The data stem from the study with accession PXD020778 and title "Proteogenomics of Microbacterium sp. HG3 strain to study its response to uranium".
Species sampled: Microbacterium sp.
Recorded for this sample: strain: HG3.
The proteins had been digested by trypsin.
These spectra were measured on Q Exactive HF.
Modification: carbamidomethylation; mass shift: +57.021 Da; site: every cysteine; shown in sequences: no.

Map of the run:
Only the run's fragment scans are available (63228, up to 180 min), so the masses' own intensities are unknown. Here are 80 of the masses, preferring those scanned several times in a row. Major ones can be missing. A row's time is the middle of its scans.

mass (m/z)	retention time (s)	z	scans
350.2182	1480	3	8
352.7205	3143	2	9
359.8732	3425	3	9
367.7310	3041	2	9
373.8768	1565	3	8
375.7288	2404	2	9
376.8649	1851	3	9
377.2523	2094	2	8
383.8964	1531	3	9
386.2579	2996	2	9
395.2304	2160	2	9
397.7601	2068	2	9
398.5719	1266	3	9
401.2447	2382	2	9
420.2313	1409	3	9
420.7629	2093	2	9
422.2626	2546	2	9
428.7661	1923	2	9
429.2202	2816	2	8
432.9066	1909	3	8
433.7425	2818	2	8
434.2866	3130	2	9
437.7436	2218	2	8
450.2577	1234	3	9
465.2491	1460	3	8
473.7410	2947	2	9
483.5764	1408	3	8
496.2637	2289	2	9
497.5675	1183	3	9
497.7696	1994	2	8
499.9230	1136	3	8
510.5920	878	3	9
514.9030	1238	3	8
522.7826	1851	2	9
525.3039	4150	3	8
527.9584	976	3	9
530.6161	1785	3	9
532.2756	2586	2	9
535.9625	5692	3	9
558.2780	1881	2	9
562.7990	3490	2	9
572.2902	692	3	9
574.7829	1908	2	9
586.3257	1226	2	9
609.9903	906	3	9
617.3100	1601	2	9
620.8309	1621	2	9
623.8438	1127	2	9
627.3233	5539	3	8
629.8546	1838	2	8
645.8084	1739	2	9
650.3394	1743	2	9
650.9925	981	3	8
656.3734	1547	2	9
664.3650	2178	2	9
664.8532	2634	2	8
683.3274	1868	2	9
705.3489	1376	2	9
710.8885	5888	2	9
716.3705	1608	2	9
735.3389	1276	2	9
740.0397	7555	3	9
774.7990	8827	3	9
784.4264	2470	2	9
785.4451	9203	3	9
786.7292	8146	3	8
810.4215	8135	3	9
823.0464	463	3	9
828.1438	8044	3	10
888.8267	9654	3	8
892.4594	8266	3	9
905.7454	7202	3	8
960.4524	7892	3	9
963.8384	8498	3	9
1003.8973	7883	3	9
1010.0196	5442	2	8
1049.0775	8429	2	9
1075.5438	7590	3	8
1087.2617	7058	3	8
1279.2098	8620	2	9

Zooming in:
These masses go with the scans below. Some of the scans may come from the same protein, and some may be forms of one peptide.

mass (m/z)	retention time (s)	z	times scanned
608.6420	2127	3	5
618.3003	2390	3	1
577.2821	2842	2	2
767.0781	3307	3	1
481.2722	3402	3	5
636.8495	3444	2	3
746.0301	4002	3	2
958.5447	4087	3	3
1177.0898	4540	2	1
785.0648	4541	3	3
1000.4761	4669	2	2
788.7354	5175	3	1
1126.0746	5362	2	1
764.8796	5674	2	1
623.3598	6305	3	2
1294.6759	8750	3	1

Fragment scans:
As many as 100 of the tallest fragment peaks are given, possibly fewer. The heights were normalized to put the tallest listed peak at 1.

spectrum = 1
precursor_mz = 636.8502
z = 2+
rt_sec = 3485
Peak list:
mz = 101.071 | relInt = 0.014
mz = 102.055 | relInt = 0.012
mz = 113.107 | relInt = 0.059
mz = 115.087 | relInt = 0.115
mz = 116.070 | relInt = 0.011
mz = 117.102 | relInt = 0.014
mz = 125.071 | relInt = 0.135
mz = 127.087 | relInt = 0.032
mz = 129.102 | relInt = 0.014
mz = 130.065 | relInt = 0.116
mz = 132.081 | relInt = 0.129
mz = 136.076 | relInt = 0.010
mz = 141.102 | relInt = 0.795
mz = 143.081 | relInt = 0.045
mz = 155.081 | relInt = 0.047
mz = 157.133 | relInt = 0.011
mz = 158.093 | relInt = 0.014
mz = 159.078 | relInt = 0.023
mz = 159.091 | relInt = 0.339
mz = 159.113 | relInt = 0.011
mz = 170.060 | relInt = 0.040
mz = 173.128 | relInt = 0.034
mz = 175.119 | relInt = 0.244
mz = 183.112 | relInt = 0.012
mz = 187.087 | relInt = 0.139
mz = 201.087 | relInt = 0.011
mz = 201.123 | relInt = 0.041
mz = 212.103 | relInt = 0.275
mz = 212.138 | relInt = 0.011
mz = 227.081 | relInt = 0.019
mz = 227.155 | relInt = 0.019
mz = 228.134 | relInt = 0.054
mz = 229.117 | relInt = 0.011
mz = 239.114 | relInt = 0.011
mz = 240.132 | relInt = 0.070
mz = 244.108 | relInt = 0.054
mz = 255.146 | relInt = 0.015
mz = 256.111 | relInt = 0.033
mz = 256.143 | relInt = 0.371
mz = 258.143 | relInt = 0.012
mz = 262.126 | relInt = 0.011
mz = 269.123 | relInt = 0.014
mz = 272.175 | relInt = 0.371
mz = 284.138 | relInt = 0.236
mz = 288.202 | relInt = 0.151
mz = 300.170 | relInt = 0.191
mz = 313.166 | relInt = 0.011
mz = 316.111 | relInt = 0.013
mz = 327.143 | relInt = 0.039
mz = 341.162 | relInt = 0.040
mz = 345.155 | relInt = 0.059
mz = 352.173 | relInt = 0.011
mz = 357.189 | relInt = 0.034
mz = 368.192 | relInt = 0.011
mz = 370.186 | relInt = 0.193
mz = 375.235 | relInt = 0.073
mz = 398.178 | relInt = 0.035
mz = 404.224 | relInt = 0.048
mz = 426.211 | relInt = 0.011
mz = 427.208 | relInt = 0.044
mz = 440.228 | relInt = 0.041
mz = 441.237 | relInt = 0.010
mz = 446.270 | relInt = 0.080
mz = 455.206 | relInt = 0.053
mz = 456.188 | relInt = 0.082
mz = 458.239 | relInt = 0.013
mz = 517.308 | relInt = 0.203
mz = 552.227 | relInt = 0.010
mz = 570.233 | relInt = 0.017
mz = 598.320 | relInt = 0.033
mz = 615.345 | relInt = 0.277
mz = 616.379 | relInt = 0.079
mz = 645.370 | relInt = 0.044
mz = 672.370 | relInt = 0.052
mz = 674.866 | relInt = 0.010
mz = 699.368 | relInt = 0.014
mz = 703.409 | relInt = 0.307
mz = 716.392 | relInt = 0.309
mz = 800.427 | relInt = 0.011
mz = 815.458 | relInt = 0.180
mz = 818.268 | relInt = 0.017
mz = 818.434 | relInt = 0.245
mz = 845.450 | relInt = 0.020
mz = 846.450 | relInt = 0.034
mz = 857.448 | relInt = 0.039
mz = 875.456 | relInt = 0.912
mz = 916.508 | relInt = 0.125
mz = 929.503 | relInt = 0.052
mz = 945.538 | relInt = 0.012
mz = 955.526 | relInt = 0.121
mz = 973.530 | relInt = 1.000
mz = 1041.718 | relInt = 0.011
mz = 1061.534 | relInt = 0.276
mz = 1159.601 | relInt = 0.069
Peaks accounted for:
175.12	y1 +R
288.20	y2 +I
615.35	y5 +PTE
716.39	y6 +T
815.46	y7 +V
916.51	y8 +T
973.53	y9 +G
1159.60	y10 +W
300.17	b2 +IW
357.19	b3 +G
458.24	b4 +T
158.09	y1-NH3
598.32	y5-NH3
699.37	y6-NH3
955.53	y9-H2O
440.23	b4-H2O
272.18	a2
240.13	int GTV-H2O
258.14	int GTV
327.14	int WGT-H2O
345.16	int WGT
441.24	int PTEI
102.06	immonium E
159.09	immonium W
First choice: IWGTVTPTEIR
Estimated probability: 0.99
Likely co-fragmented peptide: GGPWGDSVAASLR (2+), giving b3 212.10, y3 375.24, y4 446.27, b5 455.21, y5 517.31, b6 570.23, y6 616.38, y7 703.41, y8 818.43, y9 875.46, y10 1061.53

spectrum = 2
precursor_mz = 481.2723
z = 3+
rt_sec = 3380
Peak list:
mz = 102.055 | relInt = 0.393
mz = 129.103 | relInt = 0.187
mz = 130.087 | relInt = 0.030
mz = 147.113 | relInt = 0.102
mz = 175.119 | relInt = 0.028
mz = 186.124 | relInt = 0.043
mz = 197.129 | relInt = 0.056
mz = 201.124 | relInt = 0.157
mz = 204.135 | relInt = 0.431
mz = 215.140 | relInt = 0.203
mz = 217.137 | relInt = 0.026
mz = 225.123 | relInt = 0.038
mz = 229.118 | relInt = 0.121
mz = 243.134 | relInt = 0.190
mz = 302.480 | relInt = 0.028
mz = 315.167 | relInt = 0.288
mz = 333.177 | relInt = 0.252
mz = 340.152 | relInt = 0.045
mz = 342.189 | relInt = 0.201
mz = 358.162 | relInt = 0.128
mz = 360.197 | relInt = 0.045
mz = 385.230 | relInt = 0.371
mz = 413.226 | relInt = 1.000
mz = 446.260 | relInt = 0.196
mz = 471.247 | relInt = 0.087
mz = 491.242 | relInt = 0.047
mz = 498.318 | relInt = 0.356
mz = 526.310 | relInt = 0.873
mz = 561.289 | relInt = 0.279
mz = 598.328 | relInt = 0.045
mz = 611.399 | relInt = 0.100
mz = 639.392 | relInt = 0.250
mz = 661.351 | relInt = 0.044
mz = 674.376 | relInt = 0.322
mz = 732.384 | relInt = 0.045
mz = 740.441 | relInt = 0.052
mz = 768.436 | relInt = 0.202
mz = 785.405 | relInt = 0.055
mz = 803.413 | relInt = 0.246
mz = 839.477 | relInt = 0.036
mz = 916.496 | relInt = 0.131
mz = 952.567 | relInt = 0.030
Peaks accounted for:
147.11	y1 +K
204.14	y2 +G
333.18	y3 +E
446.26	y4 +I
561.29	y5 +D
674.38	y6 +L
803.41	y7 +E
916.50	y8 +L
342.19	b3 +RAN
413.23	b4 +A
526.31	b5 +L
639.39	b6 +L
768.44	b7 +E
129.10	y1-H2O
130.09	y1-NH3
186.12	y2-H2O
315.17	y3-H2O
785.41	y7-H2O
385.23	a4
498.32	a5
611.40	a6
740.44	a7
201.12	int LD-CO
215.14	int LE-CO
225.12	int LE-H2O
229.12	int LD
243.13	int LE
340.15	int ELD-H2O
358.16	int ELD
471.25	int LELD
102.06	immonium E
First choice: RANALLELDIEGK
Estimated probability: 0.99
From: Large ribosomal subunit protein bL25 (rplY, A0A4Y4B805, Microbacterium maritypicum)

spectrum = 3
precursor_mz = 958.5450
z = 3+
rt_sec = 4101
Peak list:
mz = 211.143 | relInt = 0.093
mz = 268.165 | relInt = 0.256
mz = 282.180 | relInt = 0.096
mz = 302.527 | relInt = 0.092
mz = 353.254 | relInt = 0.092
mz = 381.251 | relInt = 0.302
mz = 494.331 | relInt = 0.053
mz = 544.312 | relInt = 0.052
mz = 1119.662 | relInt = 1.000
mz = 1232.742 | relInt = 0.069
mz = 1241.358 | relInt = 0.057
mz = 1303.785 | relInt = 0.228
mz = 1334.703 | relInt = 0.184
Peaks accounted for:
1119.66	y10
1232.74	y11 +L
1303.79	y12 +A
211.14	b2 +IP
282.18	b3 +A
381.25	b4 +V
494.33	b5 +I
1334.70	b13
353.25	a4
268.17	int PAV
544.31	int PAVIY
First choice: IPAVIYGHGTEPVHVALPGHQVSLIIR
Estimated probability: 0.45
Competing matches: IPAVIYGHGTEPVHVALPGHQVSLILR (confidence 0.45)
From: Large ribosomal subunit protein bL25 (rplY, A0A4Y4B805, Microbacterium maritypicum)

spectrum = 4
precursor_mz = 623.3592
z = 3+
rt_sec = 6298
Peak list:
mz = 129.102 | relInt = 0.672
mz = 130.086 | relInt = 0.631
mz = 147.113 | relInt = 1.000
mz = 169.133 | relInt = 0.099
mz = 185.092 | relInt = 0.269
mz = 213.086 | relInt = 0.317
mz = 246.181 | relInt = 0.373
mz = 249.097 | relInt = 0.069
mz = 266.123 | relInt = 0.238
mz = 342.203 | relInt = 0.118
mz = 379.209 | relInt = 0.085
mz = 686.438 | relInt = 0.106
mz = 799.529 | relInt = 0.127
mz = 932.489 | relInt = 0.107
Peaks accounted for:
147.11	y1 +K
246.18	y2 +V
686.44	y6
799.53	y7 +I
213.09	b2 +DP
932.49	b8
129.10	y1-H2O
130.09	y1-NH3
185.09	a2
266.12	int HQ
342.20	int IDL
379.21	int HQI
First choice: DPVHQIIEHIDLLVVK
Estimated probability: 0.90
From: Large ribosomal subunit protein bL25 (rplY, A0A4Y4B805, Microbacterium maritypicum)

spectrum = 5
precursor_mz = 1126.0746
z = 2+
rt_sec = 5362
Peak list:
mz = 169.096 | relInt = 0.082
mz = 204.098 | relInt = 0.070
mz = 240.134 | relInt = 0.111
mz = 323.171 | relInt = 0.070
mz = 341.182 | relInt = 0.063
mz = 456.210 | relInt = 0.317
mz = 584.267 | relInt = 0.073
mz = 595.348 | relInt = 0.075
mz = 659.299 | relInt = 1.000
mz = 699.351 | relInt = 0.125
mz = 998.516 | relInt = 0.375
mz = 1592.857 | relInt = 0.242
Peaks accounted for:
204.10	y2 +QG
659.30	y7
998.52	b8
1592.86	b14
169.10	int PA
240.13	int PAA
341.18	int PAAT
456.21	int PAATD
584.27	int PAATDQ
595.35	int PIDVAV
First choice: LWKDCPVVPIDVAVPAATDQG
Estimated probability: 0.60
Competing matches: something else (confidence 0.40)

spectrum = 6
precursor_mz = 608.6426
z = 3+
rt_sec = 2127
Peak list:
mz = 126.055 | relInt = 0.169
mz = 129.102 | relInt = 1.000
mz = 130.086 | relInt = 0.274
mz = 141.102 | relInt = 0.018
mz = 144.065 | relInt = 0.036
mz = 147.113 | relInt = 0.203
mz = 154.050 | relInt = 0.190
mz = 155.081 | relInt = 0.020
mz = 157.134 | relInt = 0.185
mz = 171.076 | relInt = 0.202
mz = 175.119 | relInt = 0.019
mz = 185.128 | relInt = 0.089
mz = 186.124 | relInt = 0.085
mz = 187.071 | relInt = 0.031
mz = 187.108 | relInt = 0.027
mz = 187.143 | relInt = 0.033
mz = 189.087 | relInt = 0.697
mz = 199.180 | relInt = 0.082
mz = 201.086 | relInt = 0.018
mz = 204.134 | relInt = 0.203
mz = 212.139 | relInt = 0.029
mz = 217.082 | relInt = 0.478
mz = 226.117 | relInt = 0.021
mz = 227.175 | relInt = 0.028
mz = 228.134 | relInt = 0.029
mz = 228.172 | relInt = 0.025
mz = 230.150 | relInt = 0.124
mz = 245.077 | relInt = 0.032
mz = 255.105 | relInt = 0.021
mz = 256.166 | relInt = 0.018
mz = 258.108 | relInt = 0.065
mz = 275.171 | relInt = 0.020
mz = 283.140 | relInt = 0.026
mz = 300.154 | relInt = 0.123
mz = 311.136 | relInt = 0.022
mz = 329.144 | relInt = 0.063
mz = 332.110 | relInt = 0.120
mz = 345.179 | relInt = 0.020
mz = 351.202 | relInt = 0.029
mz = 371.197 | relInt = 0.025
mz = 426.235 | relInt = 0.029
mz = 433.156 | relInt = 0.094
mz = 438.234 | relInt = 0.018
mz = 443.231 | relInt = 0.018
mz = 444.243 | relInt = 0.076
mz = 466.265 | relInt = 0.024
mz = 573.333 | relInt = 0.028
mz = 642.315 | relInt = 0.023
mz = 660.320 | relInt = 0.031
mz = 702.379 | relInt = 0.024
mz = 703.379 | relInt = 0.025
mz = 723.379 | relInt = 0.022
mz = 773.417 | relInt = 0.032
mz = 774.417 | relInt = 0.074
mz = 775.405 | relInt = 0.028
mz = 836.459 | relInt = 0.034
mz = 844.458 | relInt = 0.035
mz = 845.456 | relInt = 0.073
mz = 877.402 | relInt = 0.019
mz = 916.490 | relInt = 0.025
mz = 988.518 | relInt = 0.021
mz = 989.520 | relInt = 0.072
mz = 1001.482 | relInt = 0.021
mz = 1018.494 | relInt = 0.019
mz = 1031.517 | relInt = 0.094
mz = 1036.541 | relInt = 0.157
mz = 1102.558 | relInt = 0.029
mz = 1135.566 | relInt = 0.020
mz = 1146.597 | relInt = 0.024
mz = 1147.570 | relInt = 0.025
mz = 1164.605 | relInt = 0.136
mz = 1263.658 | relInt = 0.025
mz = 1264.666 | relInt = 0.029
Peaks accounted for:
147.11	y1 +K
204.13	y2 +G
351.20	y3 +F
438.23	y4 +S
723.38	y6 +RE
836.46	y7 +L
1036.54	y9 +AE
1164.61	y10 +Q
1263.66	y11 +V
217.08	b2 +SE
332.11	b3 +D
433.16	b4 +T
660.32	b6 +KV
129.10	y1-H2O
130.09	y1-NH3
186.12	y2-H2O
187.11	y2-NH3
1146.60	y10-H2O
1147.57	y10-NH3
642.32	b6-H2O
189.09	a2
201.09	int AE
212.14	int TK-H2O
228.13	int VQ
228.17	int KV
230.15	int TK
245.08	int ED
311.14	int QAE-H2O
329.14	int QAE
345.18	int DTK
444.24	int DTKV
1264.67	y11 iso1
First choice: SEDTKVQAELRESFGK
Estimated probability: 0.99
From: Large ribosomal subunit protein bL25 (rplY, A0A4Y4B805, Microbacterium maritypicum)

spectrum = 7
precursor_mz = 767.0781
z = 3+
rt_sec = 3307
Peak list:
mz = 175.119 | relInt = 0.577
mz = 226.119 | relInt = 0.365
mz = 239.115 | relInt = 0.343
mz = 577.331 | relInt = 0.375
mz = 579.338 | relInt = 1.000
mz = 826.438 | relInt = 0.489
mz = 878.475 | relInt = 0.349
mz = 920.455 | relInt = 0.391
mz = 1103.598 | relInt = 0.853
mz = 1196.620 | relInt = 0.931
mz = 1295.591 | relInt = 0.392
Peaks accounted for:
175.12	y1 +R
579.34	y5
878.48	y8 +LAD
1103.60	y10 +PQ
826.44	b8
1196.62	b12
920.46	b18-H2O++
226.12	int PQ
First choice: AREVAEGILAADPQLADHPGLR
Estimated probability: 0.60
Competing matches: something else (confidence 0.40)

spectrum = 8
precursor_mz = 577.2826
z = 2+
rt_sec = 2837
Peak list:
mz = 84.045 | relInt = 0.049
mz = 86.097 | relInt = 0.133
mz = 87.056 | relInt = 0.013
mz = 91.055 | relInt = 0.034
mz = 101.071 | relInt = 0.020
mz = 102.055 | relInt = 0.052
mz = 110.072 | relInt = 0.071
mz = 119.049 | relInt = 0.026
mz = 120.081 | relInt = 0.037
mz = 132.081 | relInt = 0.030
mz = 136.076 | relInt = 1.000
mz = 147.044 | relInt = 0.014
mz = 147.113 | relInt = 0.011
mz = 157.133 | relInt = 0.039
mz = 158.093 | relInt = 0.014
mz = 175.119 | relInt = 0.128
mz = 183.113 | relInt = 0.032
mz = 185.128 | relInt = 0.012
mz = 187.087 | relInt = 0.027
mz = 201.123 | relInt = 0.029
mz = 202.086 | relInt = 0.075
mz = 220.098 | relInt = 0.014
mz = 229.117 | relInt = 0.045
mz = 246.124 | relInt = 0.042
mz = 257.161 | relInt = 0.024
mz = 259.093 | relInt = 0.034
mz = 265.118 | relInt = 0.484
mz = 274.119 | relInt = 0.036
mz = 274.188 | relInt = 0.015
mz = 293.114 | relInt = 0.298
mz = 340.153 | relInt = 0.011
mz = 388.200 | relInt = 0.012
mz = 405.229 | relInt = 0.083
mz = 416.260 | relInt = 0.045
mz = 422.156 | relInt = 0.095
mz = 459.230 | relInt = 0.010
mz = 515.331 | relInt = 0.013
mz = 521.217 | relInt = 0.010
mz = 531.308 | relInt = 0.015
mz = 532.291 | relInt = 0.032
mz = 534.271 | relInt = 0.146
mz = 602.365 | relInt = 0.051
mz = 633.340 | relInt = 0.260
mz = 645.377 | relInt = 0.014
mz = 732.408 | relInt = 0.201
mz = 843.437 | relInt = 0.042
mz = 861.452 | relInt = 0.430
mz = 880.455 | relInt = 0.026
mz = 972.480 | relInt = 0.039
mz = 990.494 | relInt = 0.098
Peaks accounted for:
175.12	y1 +R
274.19	y2 +V
405.23	y3 +M
534.27	y4 +E
633.34	y5 +V
732.41	y6 +V
861.45	y7 +E
990.49	y8 +E
293.11	b2 +YE
422.16	b3 +E
158.09	y1-NH3
257.16	y2-NH3
388.20	y3-NH3
843.44	y7-H2O
972.48	y8-H2O
265.12	a2
201.12	int EV-CO
229.12	int EV
259.09	int EE
459.23	int VVEM
84.05	immonium E-H2O
102.06	immonium E
136.08	immonium Y
First choice: YEEVVEMVR
Estimated probability: 0.99
From: PTS system mannitol-specific EIICB component (mtlA, A0A4Y4B3I4, Microbacterium maritypicum)

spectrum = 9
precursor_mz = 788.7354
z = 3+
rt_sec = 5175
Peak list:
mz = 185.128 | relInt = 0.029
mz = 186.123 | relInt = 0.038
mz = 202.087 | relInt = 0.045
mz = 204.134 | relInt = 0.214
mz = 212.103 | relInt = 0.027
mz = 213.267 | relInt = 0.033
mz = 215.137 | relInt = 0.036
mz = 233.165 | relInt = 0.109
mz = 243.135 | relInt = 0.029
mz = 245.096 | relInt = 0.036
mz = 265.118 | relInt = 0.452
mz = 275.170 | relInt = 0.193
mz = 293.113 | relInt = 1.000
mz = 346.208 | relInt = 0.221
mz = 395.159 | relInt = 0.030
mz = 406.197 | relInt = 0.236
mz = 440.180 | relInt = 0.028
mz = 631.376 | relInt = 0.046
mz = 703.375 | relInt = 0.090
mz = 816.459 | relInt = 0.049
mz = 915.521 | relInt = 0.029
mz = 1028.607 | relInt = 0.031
Peaks accounted for:
204.13	y2 +GK
275.17	y3 +A
346.21	y4 +A
631.38	y7 +TAI
293.11	b2 +YE
406.20	b3 +I
186.12	y2-H2O
265.12	a2
185.13	int AL
215.14	int EI-CO
243.14	int EI
First choice: YEIFPWANRDEALQTAIAAGK
Estimated probability: 0.90
From: Sugar ABC transporter substrate-binding protein (F6W70_15995, A0AAD3X1B2, Microbacterium maritypicum)

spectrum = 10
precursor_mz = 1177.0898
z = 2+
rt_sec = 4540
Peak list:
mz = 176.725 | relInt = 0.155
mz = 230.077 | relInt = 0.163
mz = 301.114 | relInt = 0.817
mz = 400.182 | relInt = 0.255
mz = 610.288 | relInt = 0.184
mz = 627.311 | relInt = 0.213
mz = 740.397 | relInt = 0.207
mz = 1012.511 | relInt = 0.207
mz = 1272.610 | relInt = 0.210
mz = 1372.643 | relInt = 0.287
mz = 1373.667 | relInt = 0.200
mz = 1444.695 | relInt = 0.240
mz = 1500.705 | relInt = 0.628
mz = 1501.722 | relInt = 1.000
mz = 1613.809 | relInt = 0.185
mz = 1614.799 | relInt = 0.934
Peaks accounted for:
1012.51	y10
1372.64	y14
1500.71	y16 +GA
230.08	b2 +ND
301.11	b3 +A
400.18	b4 +V
627.31	b6 +LN
740.40	b7 +I
610.29	b6-NH3
First choice: NDAVLNILGATSGDTGSAAEHALR
Estimated probability: 0.90

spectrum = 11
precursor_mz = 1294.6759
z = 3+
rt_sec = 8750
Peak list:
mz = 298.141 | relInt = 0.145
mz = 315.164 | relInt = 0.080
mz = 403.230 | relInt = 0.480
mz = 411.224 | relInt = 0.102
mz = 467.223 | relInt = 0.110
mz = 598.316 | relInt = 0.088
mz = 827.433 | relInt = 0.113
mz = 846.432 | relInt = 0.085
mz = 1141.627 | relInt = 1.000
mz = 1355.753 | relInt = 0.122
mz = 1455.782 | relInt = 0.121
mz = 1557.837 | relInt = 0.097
Peaks accounted for:
403.23	y4
1141.63	y11
1455.78	y14 +TNV
598.32	b6
846.43	b8 +TF
315.16	y3-NH3
467.22	b5-H2O
298.14	int PEA
411.22	int PEAL
First choice: EGVQALTFLTDLAEAGALDPEALTTNVPLEQTAVAQGK
Estimated probability: 0.60
Competing matches: something else (confidence 0.40)
From: Sugar ABC transporter substrate-binding protein (F6W70_15995, A0AAD3X1B2, Microbacterium maritypicum), if the peptide is right

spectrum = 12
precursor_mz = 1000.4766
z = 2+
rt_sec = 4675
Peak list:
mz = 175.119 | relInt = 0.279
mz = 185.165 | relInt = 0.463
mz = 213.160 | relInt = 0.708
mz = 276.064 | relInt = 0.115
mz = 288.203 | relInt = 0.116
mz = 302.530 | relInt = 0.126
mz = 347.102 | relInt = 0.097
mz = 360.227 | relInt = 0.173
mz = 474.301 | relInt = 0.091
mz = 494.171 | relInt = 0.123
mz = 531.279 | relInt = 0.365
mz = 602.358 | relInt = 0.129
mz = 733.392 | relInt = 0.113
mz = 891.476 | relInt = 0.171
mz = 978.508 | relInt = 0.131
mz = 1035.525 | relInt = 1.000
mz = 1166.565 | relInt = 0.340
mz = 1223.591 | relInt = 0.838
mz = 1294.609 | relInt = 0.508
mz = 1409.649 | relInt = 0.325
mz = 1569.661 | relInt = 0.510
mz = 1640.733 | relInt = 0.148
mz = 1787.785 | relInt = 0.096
Peaks accounted for:
175.12	y1 +R
288.20	y2 +L
474.30	y4 +SV
602.36	y6 +GA
733.39	y7 +M
891.48	y9 +SA
978.51	y10 +S
1035.53	y11 +G
1166.57	y12 +M
1223.59	y13 +G
1294.61	y14 +A
1409.65	y15 +D
1569.66	y16 +C
1640.73	y17 +A
1787.79	y18 +F
213.16	b2 +IV
360.23	b3 +F
185.17	a2
276.06	int CD
347.10	int ACD
494.17	int FACD
First choice: IVFACDAGMGSSAMGASVLR
Estimated probability: 0.99
From: PTS system mannitol-specific EIICB component (mtlA, A0A4Y4B3I4, Microbacterium maritypicum)

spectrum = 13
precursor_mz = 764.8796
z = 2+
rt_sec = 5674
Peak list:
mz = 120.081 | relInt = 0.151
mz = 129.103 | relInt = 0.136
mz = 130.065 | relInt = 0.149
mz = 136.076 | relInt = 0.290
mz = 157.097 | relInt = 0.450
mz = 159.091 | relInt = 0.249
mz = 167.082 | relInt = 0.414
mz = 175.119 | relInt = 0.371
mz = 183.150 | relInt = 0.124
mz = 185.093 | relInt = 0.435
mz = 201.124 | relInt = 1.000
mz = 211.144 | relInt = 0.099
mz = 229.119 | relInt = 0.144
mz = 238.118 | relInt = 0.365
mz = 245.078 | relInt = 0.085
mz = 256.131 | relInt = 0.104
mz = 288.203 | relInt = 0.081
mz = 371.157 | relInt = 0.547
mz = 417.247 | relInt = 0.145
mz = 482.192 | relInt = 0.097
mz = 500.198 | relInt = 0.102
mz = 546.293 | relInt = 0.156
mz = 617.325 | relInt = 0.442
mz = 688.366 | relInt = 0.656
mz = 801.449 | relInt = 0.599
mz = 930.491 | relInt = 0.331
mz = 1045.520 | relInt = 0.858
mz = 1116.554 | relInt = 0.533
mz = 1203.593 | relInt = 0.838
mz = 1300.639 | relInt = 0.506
Peaks accounted for:
175.12	y1 +R
417.25	y3 +LE
546.29	y4 +E
617.33	y5 +A
688.37	y6 +A
801.45	y7 +L
930.49	y8 +E
1045.52	y9 +D
1116.55	y10 +A
1203.59	y11 +S
1300.64	y12 +P
229.12	b2 +DL
201.12	a2
157.10	int PS-CO
167.08	int PS-H2O
183.15	int LP-CO
185.09	int PS
211.14	int LP
238.12	int PSA-H2O
245.08	int DE
256.13	int PSA
371.16	int PSAD
500.20	int PSADE
First choice: DLPSADELAAELER
Estimated probability: 0.99
From: PAC2 family protein (PWF71_07655, A0AAJ6AQP2, Microbacterium maritypicum)

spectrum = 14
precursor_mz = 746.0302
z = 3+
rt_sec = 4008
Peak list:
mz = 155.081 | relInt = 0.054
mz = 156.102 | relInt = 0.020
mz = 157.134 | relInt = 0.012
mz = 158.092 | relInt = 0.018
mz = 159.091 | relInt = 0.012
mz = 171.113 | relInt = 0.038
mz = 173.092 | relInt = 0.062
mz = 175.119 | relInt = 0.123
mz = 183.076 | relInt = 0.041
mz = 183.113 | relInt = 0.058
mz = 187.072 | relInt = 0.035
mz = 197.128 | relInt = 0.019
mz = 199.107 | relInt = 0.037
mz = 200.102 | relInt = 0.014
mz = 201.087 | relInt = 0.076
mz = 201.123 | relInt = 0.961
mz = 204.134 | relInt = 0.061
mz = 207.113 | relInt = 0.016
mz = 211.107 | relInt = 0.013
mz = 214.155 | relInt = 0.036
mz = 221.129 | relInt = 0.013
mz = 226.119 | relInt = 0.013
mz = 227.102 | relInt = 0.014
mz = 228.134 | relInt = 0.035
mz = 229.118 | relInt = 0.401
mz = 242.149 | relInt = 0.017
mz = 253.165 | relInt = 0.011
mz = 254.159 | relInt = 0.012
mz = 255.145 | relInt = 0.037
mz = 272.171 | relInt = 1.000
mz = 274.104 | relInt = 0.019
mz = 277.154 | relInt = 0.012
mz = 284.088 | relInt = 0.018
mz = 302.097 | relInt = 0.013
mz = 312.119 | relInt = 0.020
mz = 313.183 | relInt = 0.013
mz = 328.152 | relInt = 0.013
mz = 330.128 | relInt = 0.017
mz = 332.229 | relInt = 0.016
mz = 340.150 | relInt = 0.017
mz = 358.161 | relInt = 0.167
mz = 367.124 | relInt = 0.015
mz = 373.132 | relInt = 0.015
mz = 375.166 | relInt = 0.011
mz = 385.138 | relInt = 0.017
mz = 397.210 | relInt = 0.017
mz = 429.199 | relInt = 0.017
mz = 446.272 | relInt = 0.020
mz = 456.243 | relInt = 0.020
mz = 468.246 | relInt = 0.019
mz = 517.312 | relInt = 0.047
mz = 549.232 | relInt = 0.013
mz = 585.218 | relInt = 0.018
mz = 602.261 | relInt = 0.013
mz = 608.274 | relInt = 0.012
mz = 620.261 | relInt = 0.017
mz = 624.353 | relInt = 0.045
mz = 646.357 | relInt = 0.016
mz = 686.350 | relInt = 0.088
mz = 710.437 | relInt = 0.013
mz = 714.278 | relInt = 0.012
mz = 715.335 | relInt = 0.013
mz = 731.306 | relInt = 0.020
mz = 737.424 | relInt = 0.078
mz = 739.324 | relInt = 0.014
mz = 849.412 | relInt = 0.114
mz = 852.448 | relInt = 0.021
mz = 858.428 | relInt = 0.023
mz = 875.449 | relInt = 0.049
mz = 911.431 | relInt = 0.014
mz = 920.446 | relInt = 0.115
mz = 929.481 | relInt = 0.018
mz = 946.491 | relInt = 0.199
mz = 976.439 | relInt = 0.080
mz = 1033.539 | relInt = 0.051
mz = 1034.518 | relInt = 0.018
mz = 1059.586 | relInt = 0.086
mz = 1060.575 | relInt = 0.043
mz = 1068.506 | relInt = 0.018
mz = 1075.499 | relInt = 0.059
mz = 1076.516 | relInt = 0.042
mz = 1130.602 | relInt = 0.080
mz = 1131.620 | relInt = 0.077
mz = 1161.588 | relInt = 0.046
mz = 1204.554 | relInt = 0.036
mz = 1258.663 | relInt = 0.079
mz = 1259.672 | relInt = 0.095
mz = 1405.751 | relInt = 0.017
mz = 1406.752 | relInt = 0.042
Peaks accounted for:
204.13	y2 +GK
332.23	y3 +K
446.27	y4 +N
517.31	y5 +A
646.36	y6 +E
875.45	y8 +QT
946.49	y9 +A
1059.59	y10 +I
1130.60	y11 +A
1258.66	y13 +GA
1405.75	y14 +F
229.12	b2 +DL
358.16	b3 +E
429.20	b4 +A
858.43	y8-NH3
929.48	y9-NH3
211.11	b2-H2O
340.15	b3-H2O
201.12	a2
173.09	int EA-CO
183.08	int EA-H2O
187.07	int EG
200.10	int AQ
201.09	int EA
274.10	int GDT
284.09	int EGD-H2O
302.10	int EGD
312.12	int EAE-H2O
330.13	int EAE
373.13	int AEGD
1259.67	y13 iso1
First choice: DLEAEGDTFGAAIAQTEANKGK
Estimated probability: 0.99
From: a variant or close relative of PTS system mannitol-specific EIICB component (mtlA, A0A4Y4B3I4, Microbacterium maritypicum)

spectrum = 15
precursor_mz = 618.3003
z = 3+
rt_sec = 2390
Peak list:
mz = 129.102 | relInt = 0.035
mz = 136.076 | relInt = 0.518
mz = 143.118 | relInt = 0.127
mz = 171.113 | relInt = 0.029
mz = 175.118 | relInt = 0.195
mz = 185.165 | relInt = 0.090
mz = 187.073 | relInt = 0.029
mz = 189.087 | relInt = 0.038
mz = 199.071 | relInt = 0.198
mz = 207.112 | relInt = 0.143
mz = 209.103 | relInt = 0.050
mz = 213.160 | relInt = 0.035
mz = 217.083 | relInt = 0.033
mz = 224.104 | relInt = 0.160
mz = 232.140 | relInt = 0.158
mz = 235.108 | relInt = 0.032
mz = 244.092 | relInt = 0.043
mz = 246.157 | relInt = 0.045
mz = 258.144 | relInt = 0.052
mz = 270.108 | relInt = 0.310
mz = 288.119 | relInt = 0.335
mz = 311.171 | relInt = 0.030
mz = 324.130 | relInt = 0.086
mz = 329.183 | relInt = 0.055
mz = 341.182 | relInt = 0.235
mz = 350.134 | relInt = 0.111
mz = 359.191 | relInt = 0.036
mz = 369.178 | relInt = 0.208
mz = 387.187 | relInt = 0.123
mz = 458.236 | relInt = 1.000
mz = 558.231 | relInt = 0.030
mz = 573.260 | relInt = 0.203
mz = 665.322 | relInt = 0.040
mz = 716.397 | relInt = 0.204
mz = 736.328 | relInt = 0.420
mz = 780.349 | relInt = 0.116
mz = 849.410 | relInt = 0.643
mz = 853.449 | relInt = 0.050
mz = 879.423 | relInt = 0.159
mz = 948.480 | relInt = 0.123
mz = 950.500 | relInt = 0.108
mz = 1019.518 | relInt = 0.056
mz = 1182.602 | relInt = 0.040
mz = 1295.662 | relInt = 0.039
Peaks accounted for:
175.12	y1 +R
716.40	y6
853.45	y7 +H
950.50	y8 +P
1182.60	y10 +MT
1295.66	y11 +L
235.11	b2 +YA
350.13	b3 +D
558.23	b5 +AH
207.11	a2
324.13	int DAH
136.08	immonium Y
First choice: YADAHLMTPHGELLER
Estimated probability: 0.90
Likely co-fragmented peptide: ESAVLYDPEGR (2+), giving b2 217.08, y2 232.14, b3 288.12, b4 387.19, y4 458.24, y5 573.26, y6 736.33, y7 849.41, y8 948.48, y9 1019.52

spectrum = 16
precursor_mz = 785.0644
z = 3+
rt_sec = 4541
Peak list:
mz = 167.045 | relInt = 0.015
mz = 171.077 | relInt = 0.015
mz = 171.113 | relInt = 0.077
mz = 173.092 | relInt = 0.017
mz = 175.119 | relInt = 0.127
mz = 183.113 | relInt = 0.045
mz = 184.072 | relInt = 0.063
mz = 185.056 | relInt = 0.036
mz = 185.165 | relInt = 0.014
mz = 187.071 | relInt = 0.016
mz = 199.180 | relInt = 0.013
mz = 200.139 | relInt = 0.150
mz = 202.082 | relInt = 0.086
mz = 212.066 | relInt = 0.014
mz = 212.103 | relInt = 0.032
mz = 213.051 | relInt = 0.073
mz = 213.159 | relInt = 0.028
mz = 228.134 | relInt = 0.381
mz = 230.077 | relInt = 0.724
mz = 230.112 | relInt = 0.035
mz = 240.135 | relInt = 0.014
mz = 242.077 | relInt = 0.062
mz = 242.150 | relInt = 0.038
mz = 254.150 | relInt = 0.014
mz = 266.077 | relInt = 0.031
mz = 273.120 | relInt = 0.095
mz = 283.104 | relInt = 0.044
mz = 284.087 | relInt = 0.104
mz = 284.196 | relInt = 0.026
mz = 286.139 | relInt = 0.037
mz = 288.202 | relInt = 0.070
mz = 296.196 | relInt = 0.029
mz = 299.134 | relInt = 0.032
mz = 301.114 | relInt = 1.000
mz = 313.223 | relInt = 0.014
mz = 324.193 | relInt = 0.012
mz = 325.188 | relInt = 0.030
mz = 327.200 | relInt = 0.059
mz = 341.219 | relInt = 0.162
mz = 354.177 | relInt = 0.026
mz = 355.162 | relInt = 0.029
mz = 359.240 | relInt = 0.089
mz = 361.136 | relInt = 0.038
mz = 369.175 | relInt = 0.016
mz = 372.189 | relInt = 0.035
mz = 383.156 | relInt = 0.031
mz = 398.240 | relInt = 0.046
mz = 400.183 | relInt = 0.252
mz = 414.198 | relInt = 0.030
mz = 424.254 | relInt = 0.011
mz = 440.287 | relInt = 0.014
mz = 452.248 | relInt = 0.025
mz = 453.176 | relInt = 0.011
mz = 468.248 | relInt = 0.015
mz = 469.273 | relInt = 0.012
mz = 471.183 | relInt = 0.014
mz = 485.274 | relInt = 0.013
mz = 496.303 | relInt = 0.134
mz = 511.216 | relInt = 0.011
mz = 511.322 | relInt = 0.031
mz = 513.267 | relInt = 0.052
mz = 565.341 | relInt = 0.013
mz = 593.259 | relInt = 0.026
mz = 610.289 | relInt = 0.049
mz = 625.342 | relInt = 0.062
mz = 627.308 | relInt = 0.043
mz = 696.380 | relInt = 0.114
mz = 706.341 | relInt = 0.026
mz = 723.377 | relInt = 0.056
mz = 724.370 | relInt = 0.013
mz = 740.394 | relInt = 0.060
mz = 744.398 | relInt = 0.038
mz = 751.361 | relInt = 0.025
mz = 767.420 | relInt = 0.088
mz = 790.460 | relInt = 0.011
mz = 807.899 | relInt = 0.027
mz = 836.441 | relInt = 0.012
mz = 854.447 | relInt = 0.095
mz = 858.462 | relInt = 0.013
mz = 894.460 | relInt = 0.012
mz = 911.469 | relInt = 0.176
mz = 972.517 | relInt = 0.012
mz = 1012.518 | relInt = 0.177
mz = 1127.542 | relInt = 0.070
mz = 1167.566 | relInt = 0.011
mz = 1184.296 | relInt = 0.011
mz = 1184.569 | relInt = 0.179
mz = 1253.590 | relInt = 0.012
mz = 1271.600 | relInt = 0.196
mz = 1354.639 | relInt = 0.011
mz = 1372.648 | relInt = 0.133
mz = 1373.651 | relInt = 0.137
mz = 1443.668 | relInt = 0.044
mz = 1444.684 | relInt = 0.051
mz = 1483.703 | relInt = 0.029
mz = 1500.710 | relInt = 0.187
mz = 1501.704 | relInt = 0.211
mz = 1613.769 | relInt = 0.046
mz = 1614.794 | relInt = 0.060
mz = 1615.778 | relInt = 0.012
The same neutral mass as scan 10, in a different charge state and at about the same time. The peaks in common include scan 10's b2, b3, b4, b6, b7, y10, y14 and y16.
Peaks accounted for:
175.12	y1 +R
288.20	y2 +L
359.24	y3 +A
496.30	y4 +H
625.34	y5 +E
696.38	y6 +A
767.42	y7 +A
854.45	y8 +S
911.47	y9 +G
1012.52	y10 +T
1127.54	y11 +D
1184.57	y12 +G
1271.60	y13 +S
1372.65	y14 +T
1500.71	y16 +GA
230.08	b2 +ND
301.11	b3 +A
400.18	b4 +V
513.27	b5 +L
627.31	b6 +N
740.39	b7 +I
1253.59	y13-H2O
1354.64	y14-H2O
212.07	b2-H2O
213.05	b2-NH3
283.10	b3-H2O
284.09	b3-NH3
383.16	b4-NH3
610.29	b6-NH3
202.08	a2
273.12	a3
372.19	a4
485.27	a5
171.11	int AV
173.09	int AT
185.17	int VL-CO
187.07	int DA
200.14	int LN-CO
212.10	int GAT-H2O
213.16	int VL
228.13	int LN
230.11	int GAT
242.15	int LGA
284.20	int AVL
286.14	int DAV
327.20	int VLN
341.22	int LNI
361.14	int TSGD
398.24	int AVLN
440.29	int VLNI
1373.65	y14 iso1
1501.70	y16 iso1
First choice: NDAVLNILGATSGDTGSAAEHALR
Estimated probability: 0.99

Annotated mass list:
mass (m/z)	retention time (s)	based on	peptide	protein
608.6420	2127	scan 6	SEDTKVQAELRESFGK	rplY
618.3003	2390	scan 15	YADAHLMTPHGELLER	-
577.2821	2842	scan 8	YEEVVEMVR	mtlA
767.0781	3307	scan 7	AREVAEGILAADPQLADHPGLR (uncertain)	-
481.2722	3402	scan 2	RANALLELDIEGK	rplY
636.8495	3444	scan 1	IWGTVTPTEIR	-
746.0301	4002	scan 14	DLEAEGDTFGAAIAQTEANKGK	a variant or close relative of mtlA
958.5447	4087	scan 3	IPAVIYGHGTEPVHVALPGHQVSLIIR (I or L uncertain)	rplY
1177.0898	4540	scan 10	NDAVLNILGATSGDTGSAAEHALR	-
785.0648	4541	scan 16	NDAVLNILGATSGDTGSAAEHALR	-
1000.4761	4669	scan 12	IVFACDAGMGSSAMGASVLR	mtlA
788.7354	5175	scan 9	YEIFPWANRDEALQTAIAAGK	Sugar ABC transporter substrate-binding protein (A0AAD3X1B2)
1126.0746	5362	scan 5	LWKDCPVVPIDVAVPAATDQG (uncertain)	-
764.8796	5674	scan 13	DLPSADELAAELER	PAC2 family protein (A0AAJ6AQP2)
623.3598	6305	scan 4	DPVHQIIEHIDLLVVK	rplY
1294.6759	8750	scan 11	EGVQALTFLTDLAEAGALDPEALTTNVPLEQTAVAQGK (uncertain)	Sugar ABC transporter substrate-binding protein (A0AAD3X1B2), if the peptide is right

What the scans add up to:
- Scans 2, 3, 4 and 6: 4 peptides of Large ribosomal subunit protein bL25 (rplY, A0A4Y4B805, Microbacterium maritypicum). These scans cover residues 2-17, 29-68 and 80-95 of its 203 residues.
- Scans 8, 12 and 14: 3 peptides of PTS system mannitol-specific EIICB component (mtlA, A0A4Y4B3I4, Microbacterium maritypicum) or of its close relatives.